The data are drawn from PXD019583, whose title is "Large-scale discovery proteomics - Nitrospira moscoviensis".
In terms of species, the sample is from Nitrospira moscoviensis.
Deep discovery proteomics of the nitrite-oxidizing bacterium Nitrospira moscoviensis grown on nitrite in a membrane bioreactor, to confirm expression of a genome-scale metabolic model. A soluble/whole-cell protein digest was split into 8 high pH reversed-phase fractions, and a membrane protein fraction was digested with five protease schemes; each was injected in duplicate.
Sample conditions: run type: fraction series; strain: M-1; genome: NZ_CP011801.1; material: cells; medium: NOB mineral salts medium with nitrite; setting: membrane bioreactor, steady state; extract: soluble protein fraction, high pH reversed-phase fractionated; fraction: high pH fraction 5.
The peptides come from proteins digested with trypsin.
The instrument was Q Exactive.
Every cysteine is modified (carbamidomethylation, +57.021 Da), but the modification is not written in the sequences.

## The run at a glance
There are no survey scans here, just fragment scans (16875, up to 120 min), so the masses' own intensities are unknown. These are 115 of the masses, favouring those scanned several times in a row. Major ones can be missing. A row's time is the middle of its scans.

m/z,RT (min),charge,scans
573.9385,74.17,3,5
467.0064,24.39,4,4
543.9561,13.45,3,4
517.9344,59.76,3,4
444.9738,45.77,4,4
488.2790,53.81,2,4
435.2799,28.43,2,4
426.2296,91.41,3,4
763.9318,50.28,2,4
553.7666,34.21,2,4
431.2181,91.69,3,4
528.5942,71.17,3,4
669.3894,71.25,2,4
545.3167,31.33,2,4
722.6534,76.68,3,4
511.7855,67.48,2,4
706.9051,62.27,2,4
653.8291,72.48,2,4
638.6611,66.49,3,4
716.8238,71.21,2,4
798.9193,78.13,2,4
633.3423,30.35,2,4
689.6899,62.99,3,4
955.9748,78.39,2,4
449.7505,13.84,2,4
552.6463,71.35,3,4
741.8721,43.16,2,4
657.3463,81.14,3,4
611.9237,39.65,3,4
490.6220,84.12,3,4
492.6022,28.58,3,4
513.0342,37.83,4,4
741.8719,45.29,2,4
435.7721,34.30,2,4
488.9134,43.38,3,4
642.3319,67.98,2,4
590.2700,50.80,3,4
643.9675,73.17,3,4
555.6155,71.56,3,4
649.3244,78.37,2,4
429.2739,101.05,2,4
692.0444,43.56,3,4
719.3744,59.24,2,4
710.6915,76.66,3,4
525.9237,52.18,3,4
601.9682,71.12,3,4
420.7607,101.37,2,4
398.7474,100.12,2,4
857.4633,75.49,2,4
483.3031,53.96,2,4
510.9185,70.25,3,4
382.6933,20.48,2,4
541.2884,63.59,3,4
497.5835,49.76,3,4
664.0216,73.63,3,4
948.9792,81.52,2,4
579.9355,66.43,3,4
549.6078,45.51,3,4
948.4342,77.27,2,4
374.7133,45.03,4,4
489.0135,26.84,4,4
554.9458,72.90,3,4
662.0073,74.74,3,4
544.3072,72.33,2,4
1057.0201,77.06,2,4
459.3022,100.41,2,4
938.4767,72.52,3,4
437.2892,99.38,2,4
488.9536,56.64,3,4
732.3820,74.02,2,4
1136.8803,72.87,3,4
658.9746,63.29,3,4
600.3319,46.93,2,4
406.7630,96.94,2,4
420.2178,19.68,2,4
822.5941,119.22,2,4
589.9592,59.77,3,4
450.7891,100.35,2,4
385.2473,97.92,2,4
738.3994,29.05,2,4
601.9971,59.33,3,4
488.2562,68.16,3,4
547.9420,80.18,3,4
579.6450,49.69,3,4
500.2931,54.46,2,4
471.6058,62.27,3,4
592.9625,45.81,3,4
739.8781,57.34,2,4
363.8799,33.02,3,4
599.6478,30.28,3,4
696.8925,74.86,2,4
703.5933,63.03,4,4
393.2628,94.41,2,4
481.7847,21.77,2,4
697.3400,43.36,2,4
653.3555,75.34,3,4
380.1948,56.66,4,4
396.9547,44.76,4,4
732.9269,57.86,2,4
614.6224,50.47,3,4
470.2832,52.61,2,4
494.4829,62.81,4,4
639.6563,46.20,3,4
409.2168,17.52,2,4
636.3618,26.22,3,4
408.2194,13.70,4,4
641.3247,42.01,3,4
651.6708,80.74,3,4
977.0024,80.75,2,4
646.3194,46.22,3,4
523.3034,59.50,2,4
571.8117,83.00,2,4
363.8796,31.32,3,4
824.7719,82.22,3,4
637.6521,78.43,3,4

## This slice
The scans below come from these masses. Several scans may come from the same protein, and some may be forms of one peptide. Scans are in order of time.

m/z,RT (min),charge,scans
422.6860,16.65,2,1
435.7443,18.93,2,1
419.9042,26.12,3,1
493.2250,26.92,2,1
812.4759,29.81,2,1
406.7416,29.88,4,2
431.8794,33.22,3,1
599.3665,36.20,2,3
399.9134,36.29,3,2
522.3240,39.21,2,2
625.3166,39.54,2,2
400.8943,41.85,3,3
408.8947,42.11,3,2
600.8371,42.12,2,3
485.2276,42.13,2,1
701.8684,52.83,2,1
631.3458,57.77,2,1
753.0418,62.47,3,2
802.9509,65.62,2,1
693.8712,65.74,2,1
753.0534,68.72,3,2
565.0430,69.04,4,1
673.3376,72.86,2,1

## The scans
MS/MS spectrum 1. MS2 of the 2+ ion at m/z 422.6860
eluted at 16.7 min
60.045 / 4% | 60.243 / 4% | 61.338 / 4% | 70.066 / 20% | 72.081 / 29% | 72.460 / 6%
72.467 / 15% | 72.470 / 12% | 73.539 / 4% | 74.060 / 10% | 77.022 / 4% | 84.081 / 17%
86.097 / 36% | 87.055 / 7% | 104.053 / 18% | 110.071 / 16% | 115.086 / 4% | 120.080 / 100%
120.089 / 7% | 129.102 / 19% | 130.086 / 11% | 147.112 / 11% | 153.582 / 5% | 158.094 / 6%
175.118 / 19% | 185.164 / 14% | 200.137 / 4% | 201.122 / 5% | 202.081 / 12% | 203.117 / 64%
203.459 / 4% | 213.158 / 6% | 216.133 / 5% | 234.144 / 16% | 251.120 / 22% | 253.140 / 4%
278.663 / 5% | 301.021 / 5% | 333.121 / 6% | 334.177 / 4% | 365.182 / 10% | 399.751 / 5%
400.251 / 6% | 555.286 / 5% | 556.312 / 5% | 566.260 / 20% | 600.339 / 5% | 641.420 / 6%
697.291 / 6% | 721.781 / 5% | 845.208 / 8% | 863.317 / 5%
ID: FMSNMSK
Assignment confidence: 99%
Protein: Anthranilate synthase component 1 (trpE, A0A0K2GCN8)
Peak labels: 120.080 = imm(F), 251.120 = a2, 566.260 = y5, 129.102 = y1-H2O, 104.053 = imm(M), 84.081 = imm(K-NH3), 234.144 = y2, 130.086 = y1-NH3, 147.112 = y1, 365.182 = y3, 87.055 = imm(N), 697.291 = y6, 333.121 = int(MSN), 216.133 = y2-H2O, 60.045 = imm(S)

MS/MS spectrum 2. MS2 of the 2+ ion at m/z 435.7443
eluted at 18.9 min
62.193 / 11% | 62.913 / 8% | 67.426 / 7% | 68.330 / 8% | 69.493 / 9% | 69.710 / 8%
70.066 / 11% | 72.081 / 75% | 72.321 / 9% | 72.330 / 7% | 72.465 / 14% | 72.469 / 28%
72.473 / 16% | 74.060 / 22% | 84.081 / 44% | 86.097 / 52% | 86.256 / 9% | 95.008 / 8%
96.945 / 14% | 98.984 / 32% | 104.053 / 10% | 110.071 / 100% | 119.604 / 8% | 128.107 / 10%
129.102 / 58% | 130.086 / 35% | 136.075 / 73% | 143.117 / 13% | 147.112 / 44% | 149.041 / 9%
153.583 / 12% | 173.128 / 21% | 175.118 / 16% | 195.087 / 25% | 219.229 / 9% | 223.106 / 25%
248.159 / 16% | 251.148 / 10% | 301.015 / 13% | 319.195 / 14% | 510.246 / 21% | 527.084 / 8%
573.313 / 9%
ID: HGIMALTK
Assignment confidence: 95%
Protein: 3-oxoacyl-(Acyl-carrier-protein) reductase (fabG, A0A0K2GC46)
Peak labels: 110.071 = imm(H), 129.102 = y1-H2O, 86.097 = imm(L/I), 147.112 = y1, 84.081 = imm(K-NH3), 130.086 = y1-NH3, 195.087 = b2, 74.060 = imm(T), 510.246 = b5, 248.159 = y2, 104.053 = imm(M)

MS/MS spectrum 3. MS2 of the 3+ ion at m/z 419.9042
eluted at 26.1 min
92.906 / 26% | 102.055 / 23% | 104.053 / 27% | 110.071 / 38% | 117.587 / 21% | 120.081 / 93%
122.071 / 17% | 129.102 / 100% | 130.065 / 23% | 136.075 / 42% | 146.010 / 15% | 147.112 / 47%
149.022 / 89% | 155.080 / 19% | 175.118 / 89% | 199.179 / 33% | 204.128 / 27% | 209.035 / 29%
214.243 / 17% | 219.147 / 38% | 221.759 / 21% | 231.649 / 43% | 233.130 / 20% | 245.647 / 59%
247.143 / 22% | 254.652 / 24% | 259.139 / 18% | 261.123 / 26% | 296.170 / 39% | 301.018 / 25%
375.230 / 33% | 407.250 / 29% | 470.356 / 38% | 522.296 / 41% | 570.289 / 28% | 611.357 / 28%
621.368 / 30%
ID: RLHTEVFVTR
Assignment confidence: 99%
Protein: HicB-like antitoxin of toxin-antitoxin system domain-containing protein (NITMOv2_3334, A0A0K2GGH5)
Peak labels: 120.081 = imm(F), 175.118 = y1, 245.647 = b4-H2O(2+), 522.296 = y4, 110.071 = imm(H), 375.230 = y3, 621.368 = y5, 407.250 = b3, 204.128 = b3(2+), 254.652 = b4(2+), 102.055 = imm(E), 259.139 = y2-NH3

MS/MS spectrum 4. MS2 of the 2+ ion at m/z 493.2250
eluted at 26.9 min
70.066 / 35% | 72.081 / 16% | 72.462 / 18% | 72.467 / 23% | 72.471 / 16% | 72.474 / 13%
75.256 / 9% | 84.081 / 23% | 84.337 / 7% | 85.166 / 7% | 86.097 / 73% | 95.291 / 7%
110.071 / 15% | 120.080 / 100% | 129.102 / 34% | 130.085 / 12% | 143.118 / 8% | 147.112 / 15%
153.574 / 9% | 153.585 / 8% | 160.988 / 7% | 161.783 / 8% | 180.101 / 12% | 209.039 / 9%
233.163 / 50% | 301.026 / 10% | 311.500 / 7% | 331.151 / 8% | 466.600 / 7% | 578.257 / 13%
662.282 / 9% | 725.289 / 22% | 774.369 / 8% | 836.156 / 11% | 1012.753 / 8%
ID: FLM(ox)DGCVK
Assignment confidence: 90%
Protein: Uncharacterized protein (NITMOv2_1449, A0A0K2GA80)
Peak labels: 120.080 = imm(F), 86.097 = imm(L/I), 233.163 = a2, 129.102 = y1-H2O, 84.081 = imm(K-NH3), 725.289 = y6, 72.081 = imm(V), 147.112 = y1, 578.257 = y5, 130.085 = y1-NH3

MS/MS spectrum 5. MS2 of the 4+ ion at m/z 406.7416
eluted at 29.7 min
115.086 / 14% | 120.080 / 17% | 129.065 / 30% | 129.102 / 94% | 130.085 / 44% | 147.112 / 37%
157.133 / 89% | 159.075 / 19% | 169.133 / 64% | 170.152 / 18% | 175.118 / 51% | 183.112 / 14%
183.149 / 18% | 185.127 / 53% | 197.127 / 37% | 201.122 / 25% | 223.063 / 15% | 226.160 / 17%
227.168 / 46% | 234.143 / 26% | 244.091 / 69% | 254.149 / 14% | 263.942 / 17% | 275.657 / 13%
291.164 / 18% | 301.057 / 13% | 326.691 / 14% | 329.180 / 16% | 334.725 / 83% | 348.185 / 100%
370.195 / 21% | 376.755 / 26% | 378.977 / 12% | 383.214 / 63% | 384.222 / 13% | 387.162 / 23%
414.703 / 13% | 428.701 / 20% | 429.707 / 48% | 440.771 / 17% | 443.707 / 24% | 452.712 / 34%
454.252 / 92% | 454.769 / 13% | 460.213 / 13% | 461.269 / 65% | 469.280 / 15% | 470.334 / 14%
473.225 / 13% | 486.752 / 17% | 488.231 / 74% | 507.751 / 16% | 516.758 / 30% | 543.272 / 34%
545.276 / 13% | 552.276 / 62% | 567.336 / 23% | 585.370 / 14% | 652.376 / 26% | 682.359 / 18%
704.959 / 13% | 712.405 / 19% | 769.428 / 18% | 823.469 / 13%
ID: RLQEGKPVVGVLGGSK
Assignment confidence: 90%
Protein: N5-carboxyaminoimidazole ribonucleotide mutase (purE, A0A0K2GI72)
Peak labels: 348.185 = y4, 129.102 = y1-H2O, 461.269 = y5, 130.085 = y1-NH3, 147.112 = y1, 234.143 = y2, 712.405 = b6, 291.164 = y3, 454.769 = b8(2+)

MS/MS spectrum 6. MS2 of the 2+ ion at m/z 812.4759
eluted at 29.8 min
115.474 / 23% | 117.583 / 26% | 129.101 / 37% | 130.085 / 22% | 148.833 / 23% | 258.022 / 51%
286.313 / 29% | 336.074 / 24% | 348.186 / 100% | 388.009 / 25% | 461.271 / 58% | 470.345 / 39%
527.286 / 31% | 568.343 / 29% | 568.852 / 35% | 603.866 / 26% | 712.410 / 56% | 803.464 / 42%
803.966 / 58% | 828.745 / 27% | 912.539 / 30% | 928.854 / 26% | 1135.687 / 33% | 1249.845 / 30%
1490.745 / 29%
Same neutral mass as scan 5, in a different charge state and at about the same time. The peaks in common include that scan's b6, y4 and y5.
ID: RLQEGKPVVGVLGGSK
Assignment confidence: 90%
Protein: N5-carboxyaminoimidazole ribonucleotide mutase (purE, A0A0K2GI72)
Peak labels: 348.186 = y4, 461.271 = y5, 803.966 = prec-NH3(2+), 712.410 = b6, 803.464 = prec-H2O(2+), 129.101 = y1-H2O, 527.286 = b4, 912.539 = y10, 130.085 = y1-NH3

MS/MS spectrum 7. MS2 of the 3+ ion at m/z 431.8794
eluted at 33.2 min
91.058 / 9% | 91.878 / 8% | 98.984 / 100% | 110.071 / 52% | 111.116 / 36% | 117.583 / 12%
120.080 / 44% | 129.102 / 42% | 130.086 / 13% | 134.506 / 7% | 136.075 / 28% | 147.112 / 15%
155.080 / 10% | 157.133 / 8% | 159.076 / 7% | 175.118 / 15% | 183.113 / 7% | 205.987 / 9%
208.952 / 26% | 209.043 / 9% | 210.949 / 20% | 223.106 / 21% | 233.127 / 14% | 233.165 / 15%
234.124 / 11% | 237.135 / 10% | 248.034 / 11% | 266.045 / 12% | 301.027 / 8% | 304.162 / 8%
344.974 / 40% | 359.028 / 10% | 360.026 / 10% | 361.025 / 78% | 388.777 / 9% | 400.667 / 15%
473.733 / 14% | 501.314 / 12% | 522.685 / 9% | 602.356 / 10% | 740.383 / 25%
ID: no confident match

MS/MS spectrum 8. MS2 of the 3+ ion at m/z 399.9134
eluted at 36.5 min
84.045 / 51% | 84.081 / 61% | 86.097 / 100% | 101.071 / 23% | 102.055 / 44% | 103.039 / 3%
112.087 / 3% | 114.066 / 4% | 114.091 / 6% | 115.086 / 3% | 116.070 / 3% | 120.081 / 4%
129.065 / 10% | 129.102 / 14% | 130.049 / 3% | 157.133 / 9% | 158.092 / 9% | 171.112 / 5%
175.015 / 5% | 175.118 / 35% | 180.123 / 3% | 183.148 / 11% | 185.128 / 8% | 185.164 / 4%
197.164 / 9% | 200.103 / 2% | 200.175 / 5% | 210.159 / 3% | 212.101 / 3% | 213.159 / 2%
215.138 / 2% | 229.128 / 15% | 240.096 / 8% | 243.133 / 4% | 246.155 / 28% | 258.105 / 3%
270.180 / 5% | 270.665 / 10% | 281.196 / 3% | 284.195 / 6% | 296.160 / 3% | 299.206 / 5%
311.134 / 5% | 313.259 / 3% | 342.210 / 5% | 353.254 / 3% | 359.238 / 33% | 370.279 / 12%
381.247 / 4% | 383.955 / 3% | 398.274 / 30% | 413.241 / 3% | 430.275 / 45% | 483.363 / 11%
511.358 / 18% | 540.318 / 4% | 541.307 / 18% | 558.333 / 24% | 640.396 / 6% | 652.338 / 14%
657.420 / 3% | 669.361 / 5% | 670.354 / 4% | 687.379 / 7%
ID: KVAVIEQALAR
Assignment confidence: 99%
Protein: Nicotinate-nucleotide--dimethylbenzimidazole phosphoribosyltransferase (cobT, A0A0K2GCC8)
Peak labels: 86.097 = imm(L/I), 84.081 = imm(K-NH3), 84.045 = imm(E-H2O), 430.275 = y4, 102.055 = imm(E), 175.118 = y1, 359.238 = y3, 398.274 = b4, 246.155 = y2, 558.333 = y5, 101.071 = imm(Q), 541.307 = y5-NH3, 511.358 = b5, 229.128 = y2-NH3, 370.279 = a4, 483.363 = a5, 158.092 = y1-NH3, 157.133 = int(AL-CO), 240.096 = int(EQ-H2O), 185.128 = int(AL), 687.379 = y6, 640.396 = b6, 284.195 = int(AVI), 299.206 = b3, 342.210 = y3-NH3, 669.361 = y6-H2O, 200.175 = a2, 171.112 = int(VA), 270.180 = int(VAV), 185.164 = int(VI-CO), 670.354 = y6-NH3, 243.133 = int(IE), 381.247 = b4-NH3, 210.159 = b2-H2O, 180.123 = y3(2+), 281.196 = b3-H2O, 112.087 = imm(R-NH3), 258.105 = int(EQ), 213.159 = int(VI), 215.138 = int(IE-CO), 200.103 = int(QA)

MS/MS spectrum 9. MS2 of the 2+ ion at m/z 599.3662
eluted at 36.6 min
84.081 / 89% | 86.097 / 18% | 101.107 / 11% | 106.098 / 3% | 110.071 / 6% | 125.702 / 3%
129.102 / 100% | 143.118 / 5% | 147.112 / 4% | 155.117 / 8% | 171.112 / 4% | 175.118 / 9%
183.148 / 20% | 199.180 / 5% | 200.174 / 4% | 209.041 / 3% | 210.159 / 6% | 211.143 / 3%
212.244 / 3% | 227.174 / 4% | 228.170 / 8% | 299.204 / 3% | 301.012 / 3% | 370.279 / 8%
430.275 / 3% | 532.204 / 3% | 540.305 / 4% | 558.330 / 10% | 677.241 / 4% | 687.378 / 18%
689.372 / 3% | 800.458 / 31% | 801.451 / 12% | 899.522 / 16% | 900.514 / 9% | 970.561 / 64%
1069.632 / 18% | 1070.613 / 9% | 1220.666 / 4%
Same neutral mass as scan 8, at another charge and at about the same time. The peaks in common include that scan's b3, y1, y4, y5 and y6.
ID: KVAVIEQALAR
Assignment confidence: 99%
Protein: Nicotinate-nucleotide--dimethylbenzimidazole phosphoribosyltransferase (cobT, A0A0K2GCC8)
Peak labels: 84.081 = imm(K-NH3), 970.561 = y9, 800.458 = y7, 1069.632 = y10, 687.378 = y6, 86.097 = imm(L/I), 899.522 = y8, 101.107 = a1, 558.330 = y5, 175.118 = y1, 228.170 = b2, 210.159 = b2-H2O, 143.118 = int(VA-CO), 171.112 = int(VA), 200.174 = a2, 430.275 = y4, 299.204 = b3, 211.143 = b2-NH3

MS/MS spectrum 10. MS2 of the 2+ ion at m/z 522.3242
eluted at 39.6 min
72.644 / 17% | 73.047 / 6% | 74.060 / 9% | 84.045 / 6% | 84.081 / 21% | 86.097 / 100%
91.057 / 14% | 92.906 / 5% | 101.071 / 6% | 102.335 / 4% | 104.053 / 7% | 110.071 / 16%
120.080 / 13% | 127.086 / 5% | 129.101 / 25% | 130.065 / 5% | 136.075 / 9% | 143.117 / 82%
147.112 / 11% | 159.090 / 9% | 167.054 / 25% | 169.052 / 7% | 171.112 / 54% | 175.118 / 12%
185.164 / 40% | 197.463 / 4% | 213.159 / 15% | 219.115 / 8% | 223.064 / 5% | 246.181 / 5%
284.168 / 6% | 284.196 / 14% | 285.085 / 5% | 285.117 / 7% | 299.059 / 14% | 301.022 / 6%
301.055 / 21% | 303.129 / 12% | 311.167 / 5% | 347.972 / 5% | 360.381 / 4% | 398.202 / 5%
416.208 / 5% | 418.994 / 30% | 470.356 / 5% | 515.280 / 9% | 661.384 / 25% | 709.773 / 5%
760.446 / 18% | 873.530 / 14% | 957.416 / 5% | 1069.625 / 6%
ID: AVLVSNTLVK
Assignment confidence: 99%
Protein: Right handed beta helix domain-containing protein (NITMOv2_0994, A0A0K2G8Y9)
Peak labels: 86.097 = imm(L/I), 143.117 = a2, 171.112 = b2, 185.164 = int(VL-CO), 661.384 = y6, 129.101 = y1-H2O, 84.081 = imm(K-NH3), 760.446 = y7, 213.159 = int(VL), 284.196 = b3, 873.530 = y8, 303.129 = int(SNT), 147.112 = y1, 74.060 = imm(T), 285.117 = int(SNT-H2O), 246.181 = y2, 416.208 = int(SNTL)

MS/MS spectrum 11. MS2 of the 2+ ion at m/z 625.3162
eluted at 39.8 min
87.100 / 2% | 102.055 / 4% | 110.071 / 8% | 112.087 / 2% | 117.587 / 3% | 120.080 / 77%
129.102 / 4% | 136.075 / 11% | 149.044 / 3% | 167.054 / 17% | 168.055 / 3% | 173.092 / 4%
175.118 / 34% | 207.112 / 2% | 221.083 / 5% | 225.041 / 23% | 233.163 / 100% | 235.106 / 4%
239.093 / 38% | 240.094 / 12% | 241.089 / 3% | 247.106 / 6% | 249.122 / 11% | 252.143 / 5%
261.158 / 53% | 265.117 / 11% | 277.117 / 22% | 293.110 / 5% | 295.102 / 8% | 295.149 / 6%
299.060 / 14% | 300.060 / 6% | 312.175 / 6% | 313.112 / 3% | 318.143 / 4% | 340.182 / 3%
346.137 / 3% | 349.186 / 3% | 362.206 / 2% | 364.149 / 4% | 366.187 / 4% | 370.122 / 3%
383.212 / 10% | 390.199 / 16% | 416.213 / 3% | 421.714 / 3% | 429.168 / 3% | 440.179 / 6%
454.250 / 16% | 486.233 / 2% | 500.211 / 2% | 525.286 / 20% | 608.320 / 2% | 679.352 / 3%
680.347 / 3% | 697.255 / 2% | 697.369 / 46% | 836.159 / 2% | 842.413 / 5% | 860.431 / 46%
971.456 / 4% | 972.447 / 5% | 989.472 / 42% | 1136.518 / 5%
ID: LFEYATAAAHR
Assignment confidence: 99%
Protein: N5-carboxyaminoimidazole ribonucleotide mutase (purE, A0A0K2GI72)
Peak labels: 233.163 = a2, 120.080 = imm(F), 261.158 = b2, 697.369 = y7, 860.431 = y8, 989.472 = y9, 175.118 = y1, 277.117 = int(FE), 525.286 = y5, 390.199 = b3, 454.250 = y4, 265.117 = int(EY-CO), 136.075 = imm(Y), 249.122 = int(FE-CO), 383.212 = y3, 110.071 = imm(H), 295.149 = y2-NH3, 440.179 = int(FEY), 312.175 = y2, 972.447 = y9-NH3, 293.110 = int(EY), 235.106 = int(YA), 971.456 = y9-H2O, 364.149 = int(EYA), 366.187 = y3-NH3, 102.055 = imm(E), 173.092 = int(AT), 421.714 = y8-H2O(2+), 346.137 = int(EYA-H2O), 680.347 = y7-NH3, 349.186 = y7(2+), 679.352 = y7-H2O, 340.182 = y7-H2O(2+), 608.320 = y6-H2O, 362.206 = a3, 207.112 = int(YA-CO), 112.087 = imm(R-NH3), 486.233 = y9-H2O(2+)

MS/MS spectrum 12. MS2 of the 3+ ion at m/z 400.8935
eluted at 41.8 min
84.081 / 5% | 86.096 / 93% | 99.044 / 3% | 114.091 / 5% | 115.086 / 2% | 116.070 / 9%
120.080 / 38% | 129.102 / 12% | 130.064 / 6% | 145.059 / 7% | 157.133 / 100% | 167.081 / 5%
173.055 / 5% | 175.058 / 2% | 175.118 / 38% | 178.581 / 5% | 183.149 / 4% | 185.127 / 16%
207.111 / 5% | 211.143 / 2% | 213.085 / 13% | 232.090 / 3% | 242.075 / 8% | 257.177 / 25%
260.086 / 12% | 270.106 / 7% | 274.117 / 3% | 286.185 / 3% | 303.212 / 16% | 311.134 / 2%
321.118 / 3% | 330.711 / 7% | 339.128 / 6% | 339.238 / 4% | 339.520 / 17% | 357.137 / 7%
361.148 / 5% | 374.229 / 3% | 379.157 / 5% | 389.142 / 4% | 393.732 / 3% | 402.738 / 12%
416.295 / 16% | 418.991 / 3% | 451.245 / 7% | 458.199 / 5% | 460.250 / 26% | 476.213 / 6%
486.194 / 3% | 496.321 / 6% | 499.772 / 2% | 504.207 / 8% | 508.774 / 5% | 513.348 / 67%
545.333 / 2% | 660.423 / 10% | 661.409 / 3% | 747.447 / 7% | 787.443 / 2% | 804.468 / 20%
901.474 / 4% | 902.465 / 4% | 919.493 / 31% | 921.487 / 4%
ID: ALPDGSMIRLK
Assignment confidence: 98%
Protein: Multidrug efflux system protein (NITMOv2_0025, A0A0K2G6J6)
Peak labels: 157.133 = a2, 86.096 = imm(L/I), 919.493 = y8, 460.250 = y8(2+), 804.468 = y7, 339.520 = y9(3+), 185.127 = b2, 416.295 = y3, 213.085 = int(PD), 402.738 = y7(2+), 260.086 = int(DGS), 129.102 = y1-H2O, 660.423 = y5, 242.075 = int(DGS-H2O), 270.106 = int(PDG), 357.137 = int(PDGS), 145.059 = int(GS), 451.245 = y8-H2O(2+), 330.711 = y5(2+), 747.447 = y6, 508.774 = y9(2+), 173.055 = int(DG), 84.081 = imm(K-NH3), 901.474 = y8-H2O, 183.149 = int(LP-CO), 902.465 = y8-NH3, 374.229 = y6(2+), 393.732 = y7-H2O(2+), 211.143 = int(LP), 787.443 = y7-NH3, 499.772 = y9-H2O(2+)

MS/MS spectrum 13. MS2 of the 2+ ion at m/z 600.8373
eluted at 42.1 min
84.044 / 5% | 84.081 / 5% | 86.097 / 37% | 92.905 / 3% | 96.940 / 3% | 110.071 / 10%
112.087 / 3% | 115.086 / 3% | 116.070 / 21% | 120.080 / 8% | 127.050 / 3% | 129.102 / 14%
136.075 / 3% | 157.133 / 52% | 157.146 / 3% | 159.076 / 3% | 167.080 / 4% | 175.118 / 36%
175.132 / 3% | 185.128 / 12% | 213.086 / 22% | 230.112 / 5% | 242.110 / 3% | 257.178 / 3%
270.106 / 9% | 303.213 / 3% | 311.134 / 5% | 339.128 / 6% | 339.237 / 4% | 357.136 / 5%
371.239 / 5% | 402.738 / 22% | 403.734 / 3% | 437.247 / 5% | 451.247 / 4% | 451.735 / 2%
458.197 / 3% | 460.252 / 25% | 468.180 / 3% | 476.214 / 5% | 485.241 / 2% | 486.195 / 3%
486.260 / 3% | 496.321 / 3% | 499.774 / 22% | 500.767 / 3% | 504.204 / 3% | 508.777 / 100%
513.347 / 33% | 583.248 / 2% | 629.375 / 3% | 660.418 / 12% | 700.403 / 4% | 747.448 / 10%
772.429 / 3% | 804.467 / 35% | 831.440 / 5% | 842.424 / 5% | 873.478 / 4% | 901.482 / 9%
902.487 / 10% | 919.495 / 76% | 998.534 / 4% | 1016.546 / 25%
The same neutral mass as scan 12, at another charge and at about the same time. Recurring here: scan 12's b2, y5, y6, y7, y7(2+), y8, y8(2+) and y9(2+).
ID: ALPDGSMIRLK
Assignment confidence: 99%
Protein: Multidrug efflux system protein (NITMOv2_0025, A0A0K2G6J6)
Peak labels: 508.777 = y9(2+), 919.495 = y8, 157.133 = a2, 86.097 = imm(L/I), 804.467 = y7, 460.252 = y8(2+), 1016.546 = y9, 402.738 = y7(2+), 499.774 = y9-H2O(2+), 213.086 = int(PD), 129.102 = y1-H2O, 660.418 = y5, 185.128 = b2, 902.487 = y8-H2O isotope, 747.448 = y6, 901.482 = y8-H2O, 270.106 = int(PDG), 84.081 = imm(K-NH3), 357.136 = int(PDGS), 451.247 = y8-H2O(2+), 998.534 = y9-H2O, 112.087 = imm(R-NH3), 451.735 = y8-NH3(2+)

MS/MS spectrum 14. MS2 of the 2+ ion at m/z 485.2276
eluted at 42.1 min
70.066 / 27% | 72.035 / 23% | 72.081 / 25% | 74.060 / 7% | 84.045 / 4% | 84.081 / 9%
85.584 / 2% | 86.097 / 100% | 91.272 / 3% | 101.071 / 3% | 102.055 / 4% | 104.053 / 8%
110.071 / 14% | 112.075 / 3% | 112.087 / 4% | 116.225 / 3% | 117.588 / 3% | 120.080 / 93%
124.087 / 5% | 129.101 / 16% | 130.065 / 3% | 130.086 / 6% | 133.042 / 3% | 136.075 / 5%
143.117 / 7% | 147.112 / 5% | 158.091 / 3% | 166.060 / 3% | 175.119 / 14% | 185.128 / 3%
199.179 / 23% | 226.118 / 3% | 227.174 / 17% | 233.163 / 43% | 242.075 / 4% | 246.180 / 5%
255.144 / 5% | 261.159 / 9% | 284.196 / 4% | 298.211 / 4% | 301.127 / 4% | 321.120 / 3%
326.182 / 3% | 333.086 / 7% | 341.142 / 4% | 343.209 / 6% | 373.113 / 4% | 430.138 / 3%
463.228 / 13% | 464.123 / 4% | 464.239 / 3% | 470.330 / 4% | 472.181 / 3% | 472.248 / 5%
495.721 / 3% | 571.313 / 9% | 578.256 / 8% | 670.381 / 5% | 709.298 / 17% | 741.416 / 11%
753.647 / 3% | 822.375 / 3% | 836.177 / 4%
Relative to scan 4, the neutral mass is about 15.99 Da lighter. Recurring here: scan 4's y1 and y5. Moved by the same mass: that scan's y6 to 709.298.
ID: FLMDGCVK
Assignment confidence: 99%
Protein: Uncharacterized protein (NITMOv2_1449, A0A0K2GA80)
Peak labels: 86.097 = imm(L/I), 120.080 = imm(F), 233.163 = a2, 72.081 = imm(V), 709.298 = y6, 129.101 = y1-H2O, 463.228 = y4, 84.081 = imm(K-NH3), 261.159 = b2, 104.053 = imm(M), 578.256 = y5, 333.086 = int(DGC), 130.086 = y1-NH3, 147.112 = y1, 246.180 = y2, 464.123 = int(MDGC), 822.375 = y7, 133.042 = imm(C(cam))
Further peaks fit a co-eluting peptide: LLAVVEAPR (2+), giving 175.119 = y1, 227.174 = b2, 298.211 = b3, 343.209 = y3, 472.248 = y4, 571.313 = y5, 670.381 = y6, 741.416 = y7

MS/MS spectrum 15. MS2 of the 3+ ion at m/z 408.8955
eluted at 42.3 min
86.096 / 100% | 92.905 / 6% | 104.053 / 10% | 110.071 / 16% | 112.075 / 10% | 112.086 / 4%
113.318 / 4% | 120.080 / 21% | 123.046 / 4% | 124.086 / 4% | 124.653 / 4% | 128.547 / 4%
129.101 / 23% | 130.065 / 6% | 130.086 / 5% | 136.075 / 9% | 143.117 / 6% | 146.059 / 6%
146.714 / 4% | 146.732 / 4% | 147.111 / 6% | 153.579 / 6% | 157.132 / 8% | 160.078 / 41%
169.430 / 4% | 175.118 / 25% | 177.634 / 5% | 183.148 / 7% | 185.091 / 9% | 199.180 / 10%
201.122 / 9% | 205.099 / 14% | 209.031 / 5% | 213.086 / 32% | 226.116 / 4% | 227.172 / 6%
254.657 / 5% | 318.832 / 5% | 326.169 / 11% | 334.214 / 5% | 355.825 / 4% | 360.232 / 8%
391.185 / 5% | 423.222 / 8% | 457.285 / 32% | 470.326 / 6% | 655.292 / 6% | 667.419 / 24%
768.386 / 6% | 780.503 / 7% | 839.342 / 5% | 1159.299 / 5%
ID: MTPDLPIPGKR
Assignment confidence: 99%
Protein: Glucose-6-phosphate isomerase (NITMOv2_0275, A0A0K2G769)
Peak labels: 86.096 = imm(L/I), 457.285 = y4, 175.118 = y1, 667.419 = y6, 205.099 = a2, 326.169 = int(PDL), 104.053 = imm(M), 360.232 = y3, 423.222 = int(PDLP), 780.503 = y7, 768.386 = b7, 334.214 = y6(2+), 112.086 = imm(R-NH3)

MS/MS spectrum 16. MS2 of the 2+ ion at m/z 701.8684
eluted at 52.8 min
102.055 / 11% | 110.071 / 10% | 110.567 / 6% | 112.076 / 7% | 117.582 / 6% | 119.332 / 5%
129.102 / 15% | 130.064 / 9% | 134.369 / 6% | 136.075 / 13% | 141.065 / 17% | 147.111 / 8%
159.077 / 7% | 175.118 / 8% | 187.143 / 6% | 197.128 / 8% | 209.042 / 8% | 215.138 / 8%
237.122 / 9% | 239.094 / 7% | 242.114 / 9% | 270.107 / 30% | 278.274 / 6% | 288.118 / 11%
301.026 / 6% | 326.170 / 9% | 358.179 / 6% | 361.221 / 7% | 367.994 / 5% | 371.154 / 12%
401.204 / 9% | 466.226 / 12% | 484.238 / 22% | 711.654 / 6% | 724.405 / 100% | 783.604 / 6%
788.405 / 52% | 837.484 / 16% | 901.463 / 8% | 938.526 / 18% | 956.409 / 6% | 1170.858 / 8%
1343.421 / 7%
ID: GTELTIPIM(ox)AQGR
Assignment confidence: 90%
Protein: Multidrug efflux system protein (NITMOv2_0025, A0A0K2G6J6)
Peak labels: 724.405 = y7-CH4SO, 788.405 = y7, 270.107 = b3-H2O, 484.238 = b5-H2O, 141.065 = b2-H2O, 102.055 = imm(E), 288.118 = b3, 401.204 = b4, 175.118 = y1, 159.077 = b2, 358.179 = int(PIM(ox))

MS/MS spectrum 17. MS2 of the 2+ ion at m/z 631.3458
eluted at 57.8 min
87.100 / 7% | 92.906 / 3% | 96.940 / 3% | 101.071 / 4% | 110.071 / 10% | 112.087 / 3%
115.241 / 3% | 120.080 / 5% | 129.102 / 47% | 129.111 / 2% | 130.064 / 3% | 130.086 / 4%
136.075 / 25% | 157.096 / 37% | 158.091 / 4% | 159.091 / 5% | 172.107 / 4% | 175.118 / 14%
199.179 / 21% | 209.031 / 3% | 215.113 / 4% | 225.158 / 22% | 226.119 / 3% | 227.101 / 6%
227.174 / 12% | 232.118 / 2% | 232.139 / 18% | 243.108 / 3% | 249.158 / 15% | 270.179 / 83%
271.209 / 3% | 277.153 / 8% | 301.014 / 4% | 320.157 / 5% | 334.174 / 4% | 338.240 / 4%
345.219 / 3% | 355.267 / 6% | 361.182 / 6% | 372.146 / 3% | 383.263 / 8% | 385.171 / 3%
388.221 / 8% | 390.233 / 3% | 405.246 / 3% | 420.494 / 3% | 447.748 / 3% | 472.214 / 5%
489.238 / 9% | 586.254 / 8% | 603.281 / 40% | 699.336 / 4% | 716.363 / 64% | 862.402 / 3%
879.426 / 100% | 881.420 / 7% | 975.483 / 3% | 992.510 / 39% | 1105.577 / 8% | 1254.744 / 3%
ID: GVLLYLNQEGR
Assignment confidence: 99%
Protein: Riboflavin biosynthesis protein RibBA (ribBA, A0A0K2G9V5)
Peak labels: 879.426 = y7, 270.179 = b3, 716.363 = y6, 129.102 = a2, 603.281 = y5, 992.510 = y8, 157.096 = b2, 136.075 = imm(Y), 199.179 = int(LL-CO), 232.139 = y2, 249.158 = int(LY-CO), 175.118 = y1, 227.174 = int(LL), 489.238 = y4, 586.254 = y5-NH3, 277.153 = int(LY), 383.263 = b4, 355.267 = a4, 361.182 = y3, 472.214 = y4-NH3, 158.091 = y1-NH3, 699.336 = y6-NH3, 215.113 = y2-NH3, 101.071 = imm(Q), 390.233 = int(LLY), 862.402 = y7-NH3, 975.483 = y8-NH3, 372.146 = int(NQE), 112.087 = imm(R-NH3), 243.108 = int(NQ), 129.111 = imm(R)

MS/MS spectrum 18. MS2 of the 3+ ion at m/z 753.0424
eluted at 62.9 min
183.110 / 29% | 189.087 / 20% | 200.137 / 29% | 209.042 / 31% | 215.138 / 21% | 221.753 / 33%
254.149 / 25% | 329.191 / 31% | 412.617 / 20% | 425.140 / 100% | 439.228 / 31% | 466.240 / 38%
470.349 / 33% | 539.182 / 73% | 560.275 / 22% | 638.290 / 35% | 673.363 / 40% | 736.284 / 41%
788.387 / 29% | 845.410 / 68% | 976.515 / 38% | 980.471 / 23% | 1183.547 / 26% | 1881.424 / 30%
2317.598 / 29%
ID: not identified

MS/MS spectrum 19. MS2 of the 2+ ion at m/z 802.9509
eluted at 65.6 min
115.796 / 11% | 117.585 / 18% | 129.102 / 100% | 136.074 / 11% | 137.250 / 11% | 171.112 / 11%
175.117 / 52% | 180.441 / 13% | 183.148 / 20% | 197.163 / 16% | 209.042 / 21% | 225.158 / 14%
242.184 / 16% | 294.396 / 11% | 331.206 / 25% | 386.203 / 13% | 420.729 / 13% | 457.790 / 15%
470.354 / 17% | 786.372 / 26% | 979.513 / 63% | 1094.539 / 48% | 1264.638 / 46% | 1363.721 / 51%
ID: KIVGIDGYGLSVVER
Assignment confidence: 90%
Protein: Riboflavin biosynthesis protein RibBA (ribBA, A0A0K2G9V5)
Peak labels: 979.513 = y9, 175.117 = y1, 1363.721 = y13, 1094.539 = y10, 1264.638 = y12, 242.184 = b2, 225.158 = b2-NH3, 386.203 = y3-NH3, 171.112 = int(GI), 136.074 = imm(Y)

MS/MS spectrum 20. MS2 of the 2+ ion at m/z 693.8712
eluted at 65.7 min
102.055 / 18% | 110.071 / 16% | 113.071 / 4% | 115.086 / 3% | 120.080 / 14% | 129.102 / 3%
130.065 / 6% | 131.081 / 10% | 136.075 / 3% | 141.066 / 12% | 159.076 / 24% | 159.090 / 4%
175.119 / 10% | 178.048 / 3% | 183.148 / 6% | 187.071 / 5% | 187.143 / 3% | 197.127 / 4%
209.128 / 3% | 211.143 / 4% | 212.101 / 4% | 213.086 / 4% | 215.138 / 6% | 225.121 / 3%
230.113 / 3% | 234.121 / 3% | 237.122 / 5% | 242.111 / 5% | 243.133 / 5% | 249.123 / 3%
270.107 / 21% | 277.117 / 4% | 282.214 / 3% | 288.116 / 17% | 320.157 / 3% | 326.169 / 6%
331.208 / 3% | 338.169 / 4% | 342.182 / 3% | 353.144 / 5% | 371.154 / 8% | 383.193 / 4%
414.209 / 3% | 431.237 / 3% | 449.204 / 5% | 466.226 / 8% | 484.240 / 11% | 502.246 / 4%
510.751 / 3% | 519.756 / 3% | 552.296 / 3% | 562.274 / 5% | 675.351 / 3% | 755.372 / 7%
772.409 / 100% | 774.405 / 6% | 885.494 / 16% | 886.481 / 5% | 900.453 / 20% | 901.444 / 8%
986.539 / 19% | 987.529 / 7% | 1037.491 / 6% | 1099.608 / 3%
Compared with scan 16, this peptide measures about 15.99 Da lighter. Shared peaks include scan 16's b2, b3 and y1. Shifted by that mass: that scan's y7 to 772.409.
ID: GTELTIPIMAQGR
Assignment confidence: 99%
Protein: Multidrug efflux system protein (NITMOv2_0025, A0A0K2G6J6)
Peak labels: 772.409 = y7, 159.076 = b2, 270.107 = b3-H2O, 986.539 = y9, 102.055 = imm(E), 288.116 = b3, 885.494 = y8, 141.066 = b2-H2O, 484.240 = b5-H2O, 131.081 = a2, 175.119 = y1, 755.372 = y7-NH3, 215.138 = int(LT), 183.148 = int(IP-CO), 562.274 = y5, 243.133 = int(EL), 197.127 = int(LT-H2O), 383.193 = b4-H2O, 211.143 = int(IP), 502.246 = b5, 1099.608 = y10, 431.237 = y4, 675.351 = y6, 342.182 = int(PIM), 225.121 = int(EL-H2O), 187.143 = int(LT-CO), 414.209 = y4-NH3

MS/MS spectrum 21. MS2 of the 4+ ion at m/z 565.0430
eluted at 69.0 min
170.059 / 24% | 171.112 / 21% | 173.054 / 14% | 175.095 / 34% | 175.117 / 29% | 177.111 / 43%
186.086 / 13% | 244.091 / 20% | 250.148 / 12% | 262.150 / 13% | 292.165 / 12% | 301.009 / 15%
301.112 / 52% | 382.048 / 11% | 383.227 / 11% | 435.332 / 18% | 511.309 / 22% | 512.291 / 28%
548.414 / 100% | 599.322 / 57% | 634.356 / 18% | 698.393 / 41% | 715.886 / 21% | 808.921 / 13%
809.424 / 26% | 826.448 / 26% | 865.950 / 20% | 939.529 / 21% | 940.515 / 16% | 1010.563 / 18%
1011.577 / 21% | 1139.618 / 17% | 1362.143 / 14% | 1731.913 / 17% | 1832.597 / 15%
ID: IGDQINADYKEALQVSHLSR
Assignment confidence: 99%
Protein: Metanogen output domain-containing protein (NITMOv2_2681, A0A0K2GDR8)
Peak labels: 599.322 = y5, 301.112 = int(GDQ), 698.393 = y6, 175.117 = y1, 512.291 = y4, 809.424 = y7-NH3, 826.448 = y7, 171.112 = b2, 939.529 = y8, 715.886 = y12(2+), 244.091 = int(DQ), 865.950 = y15(2+), 634.356 = y11(2+), 1010.563 = y9, 1139.618 = y10, 173.054 = int(GD), 808.921 = y14(2+), 262.150 = y2, 186.086 = int(NA), 292.165 = int(YK)

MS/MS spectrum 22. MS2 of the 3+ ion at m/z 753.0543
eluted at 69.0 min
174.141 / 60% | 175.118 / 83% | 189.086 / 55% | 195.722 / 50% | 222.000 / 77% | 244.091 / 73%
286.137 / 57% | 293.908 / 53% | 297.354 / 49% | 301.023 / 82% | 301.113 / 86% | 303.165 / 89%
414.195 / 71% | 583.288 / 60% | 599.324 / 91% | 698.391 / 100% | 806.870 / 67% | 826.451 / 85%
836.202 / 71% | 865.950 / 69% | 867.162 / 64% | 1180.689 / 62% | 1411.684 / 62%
Same neutral mass as scan 21, at another charge and at about the same time. Shared peaks include scan 21's y1, y5, y6, y7 and y15(2+).
ID: IGDQINADYKEALQVSHLSR
Assignment confidence: 90%
Protein: Metanogen output domain-containing protein (NITMOv2_2681, A0A0K2GDR8)
Peak labels: 698.391 = y6, 599.324 = y5, 301.113 = int(GDQ), 826.451 = y7, 175.118 = y1, 414.195 = b4, 865.950 = y15(2+), 286.137 = b3

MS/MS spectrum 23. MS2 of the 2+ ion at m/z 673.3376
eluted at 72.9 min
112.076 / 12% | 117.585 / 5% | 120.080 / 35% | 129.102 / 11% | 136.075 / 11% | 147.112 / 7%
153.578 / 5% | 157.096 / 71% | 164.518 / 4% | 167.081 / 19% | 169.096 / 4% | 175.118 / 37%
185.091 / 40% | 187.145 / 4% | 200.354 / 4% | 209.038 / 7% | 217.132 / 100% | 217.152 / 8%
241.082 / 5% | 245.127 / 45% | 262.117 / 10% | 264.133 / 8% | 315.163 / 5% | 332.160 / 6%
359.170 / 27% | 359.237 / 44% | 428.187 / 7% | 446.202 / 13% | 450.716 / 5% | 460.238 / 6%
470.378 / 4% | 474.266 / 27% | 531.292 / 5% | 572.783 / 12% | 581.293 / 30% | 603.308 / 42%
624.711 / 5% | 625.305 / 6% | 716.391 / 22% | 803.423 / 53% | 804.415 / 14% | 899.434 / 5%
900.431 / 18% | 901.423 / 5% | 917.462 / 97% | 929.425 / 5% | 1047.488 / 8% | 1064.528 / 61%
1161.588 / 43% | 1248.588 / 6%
ID: PSPFNSIEDAIR
Assignment confidence: 99%
Protein: Riboflavin biosynthesis protein RibBA (ribBA, A0A0K2G9V5)
Peak labels: 217.132 = int(PF-CO), 917.462 = y8, 157.096 = a2, 1064.528 = y9, 803.423 = y7, 245.127 = int(PF), 359.237 = y3, 1161.588 = y10, 603.308 = y5, 185.091 = b2, 175.118 = y1, 120.080 = imm(F), 581.293 = y10(2+), 359.170 = int(PFN), 474.266 = y4, 716.391 = y6, 167.081 = b2-H2O, 900.431 = y8-NH3, 446.202 = int(SPFN), 572.783 = y10-NH3(2+), 262.117 = int(FN), 264.133 = b3-H2O, 332.160 = int(SPF), 450.716 = y8-NH3(2+), 315.163 = int(NSI)

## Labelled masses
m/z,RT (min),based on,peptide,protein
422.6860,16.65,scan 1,FMSNMSK,trpE
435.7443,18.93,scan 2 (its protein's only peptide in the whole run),HGIMALTK,fabG (rests on one peptide)
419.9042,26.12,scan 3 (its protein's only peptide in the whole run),RLHTEVFVTR,HicB-like antitoxin of toxin-antitoxin system domain-containing protein (A0A0K2GGH5) (rests on one peptide)
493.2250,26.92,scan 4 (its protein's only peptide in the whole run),FLM(ox)DGCVK,Uncharacterized protein (A0A0K2GA80) (rests on one peptide)
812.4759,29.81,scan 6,RLQEGKPVVGVLGGSK,purE
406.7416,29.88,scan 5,RLQEGKPVVGVLGGSK,purE
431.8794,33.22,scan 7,unassigned,-
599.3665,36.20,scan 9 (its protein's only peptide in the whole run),KVAVIEQALAR,cobT (rests on one peptide)
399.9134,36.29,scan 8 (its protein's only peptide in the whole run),KVAVIEQALAR,cobT (rests on one peptide)
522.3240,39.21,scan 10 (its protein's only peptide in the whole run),AVLVSNTLVK,Right handed beta helix domain-containing protein (A0A0K2G8Y9) (rests on one peptide)
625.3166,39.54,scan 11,LFEYATAAAHR,purE
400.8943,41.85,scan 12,ALPDGSMIRLK,Multidrug efflux system protein (A0A0K2G6J6)
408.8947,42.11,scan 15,MTPDLPIPGKR,Glucose-6-phosphate isomerase (A0A0K2G769)
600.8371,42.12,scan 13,ALPDGSMIRLK,Multidrug efflux system protein (A0A0K2G6J6)
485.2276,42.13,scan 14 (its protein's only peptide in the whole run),FLMDGCVK,Uncharacterized protein (A0A0K2GA80) (rests on one peptide)
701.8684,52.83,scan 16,GTELTIPIM(ox)AQGR,Multidrug efflux system protein (A0A0K2G6J6)
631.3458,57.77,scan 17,GVLLYLNQEGR,ribBA
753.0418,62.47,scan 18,unassigned,-
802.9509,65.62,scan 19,KIVGIDGYGLSVVER,ribBA
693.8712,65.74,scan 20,GTELTIPIMAQGR,Multidrug efflux system protein (A0A0K2G6J6)
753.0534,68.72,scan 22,IGDQINADYKEALQVSHLSR,Metanogen output domain-containing protein (A0A0K2GDR8)
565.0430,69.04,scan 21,IGDQINADYKEALQVSHLSR,Metanogen output domain-containing protein (A0A0K2GDR8)
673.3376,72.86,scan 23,PSPFNSIEDAIR,ribBA

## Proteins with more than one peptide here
- Scans 5, 6 and 11: 2 peptides of N5-carboxyaminoimidazole ribonucleotide mutase (purE, A0A0K2GI72). These scans cover residues 18-33 and 67-77 of its 196 residues.
- Scans 12, 13, 16 and 20: 2 peptides of Multidrug efflux system protein (NITMOv2_0025, A0A0K2G6J6). These scans cover residues 229-241 and 255-265 of its 1084 residues.
- Scans 17, 19 and 23: 3 peptides of Riboflavin biosynthesis protein RibBA (ribBA, A0A0K2G9V5). These scans cover residues 2-13, 289-299 and 359-373 of its 402 residues.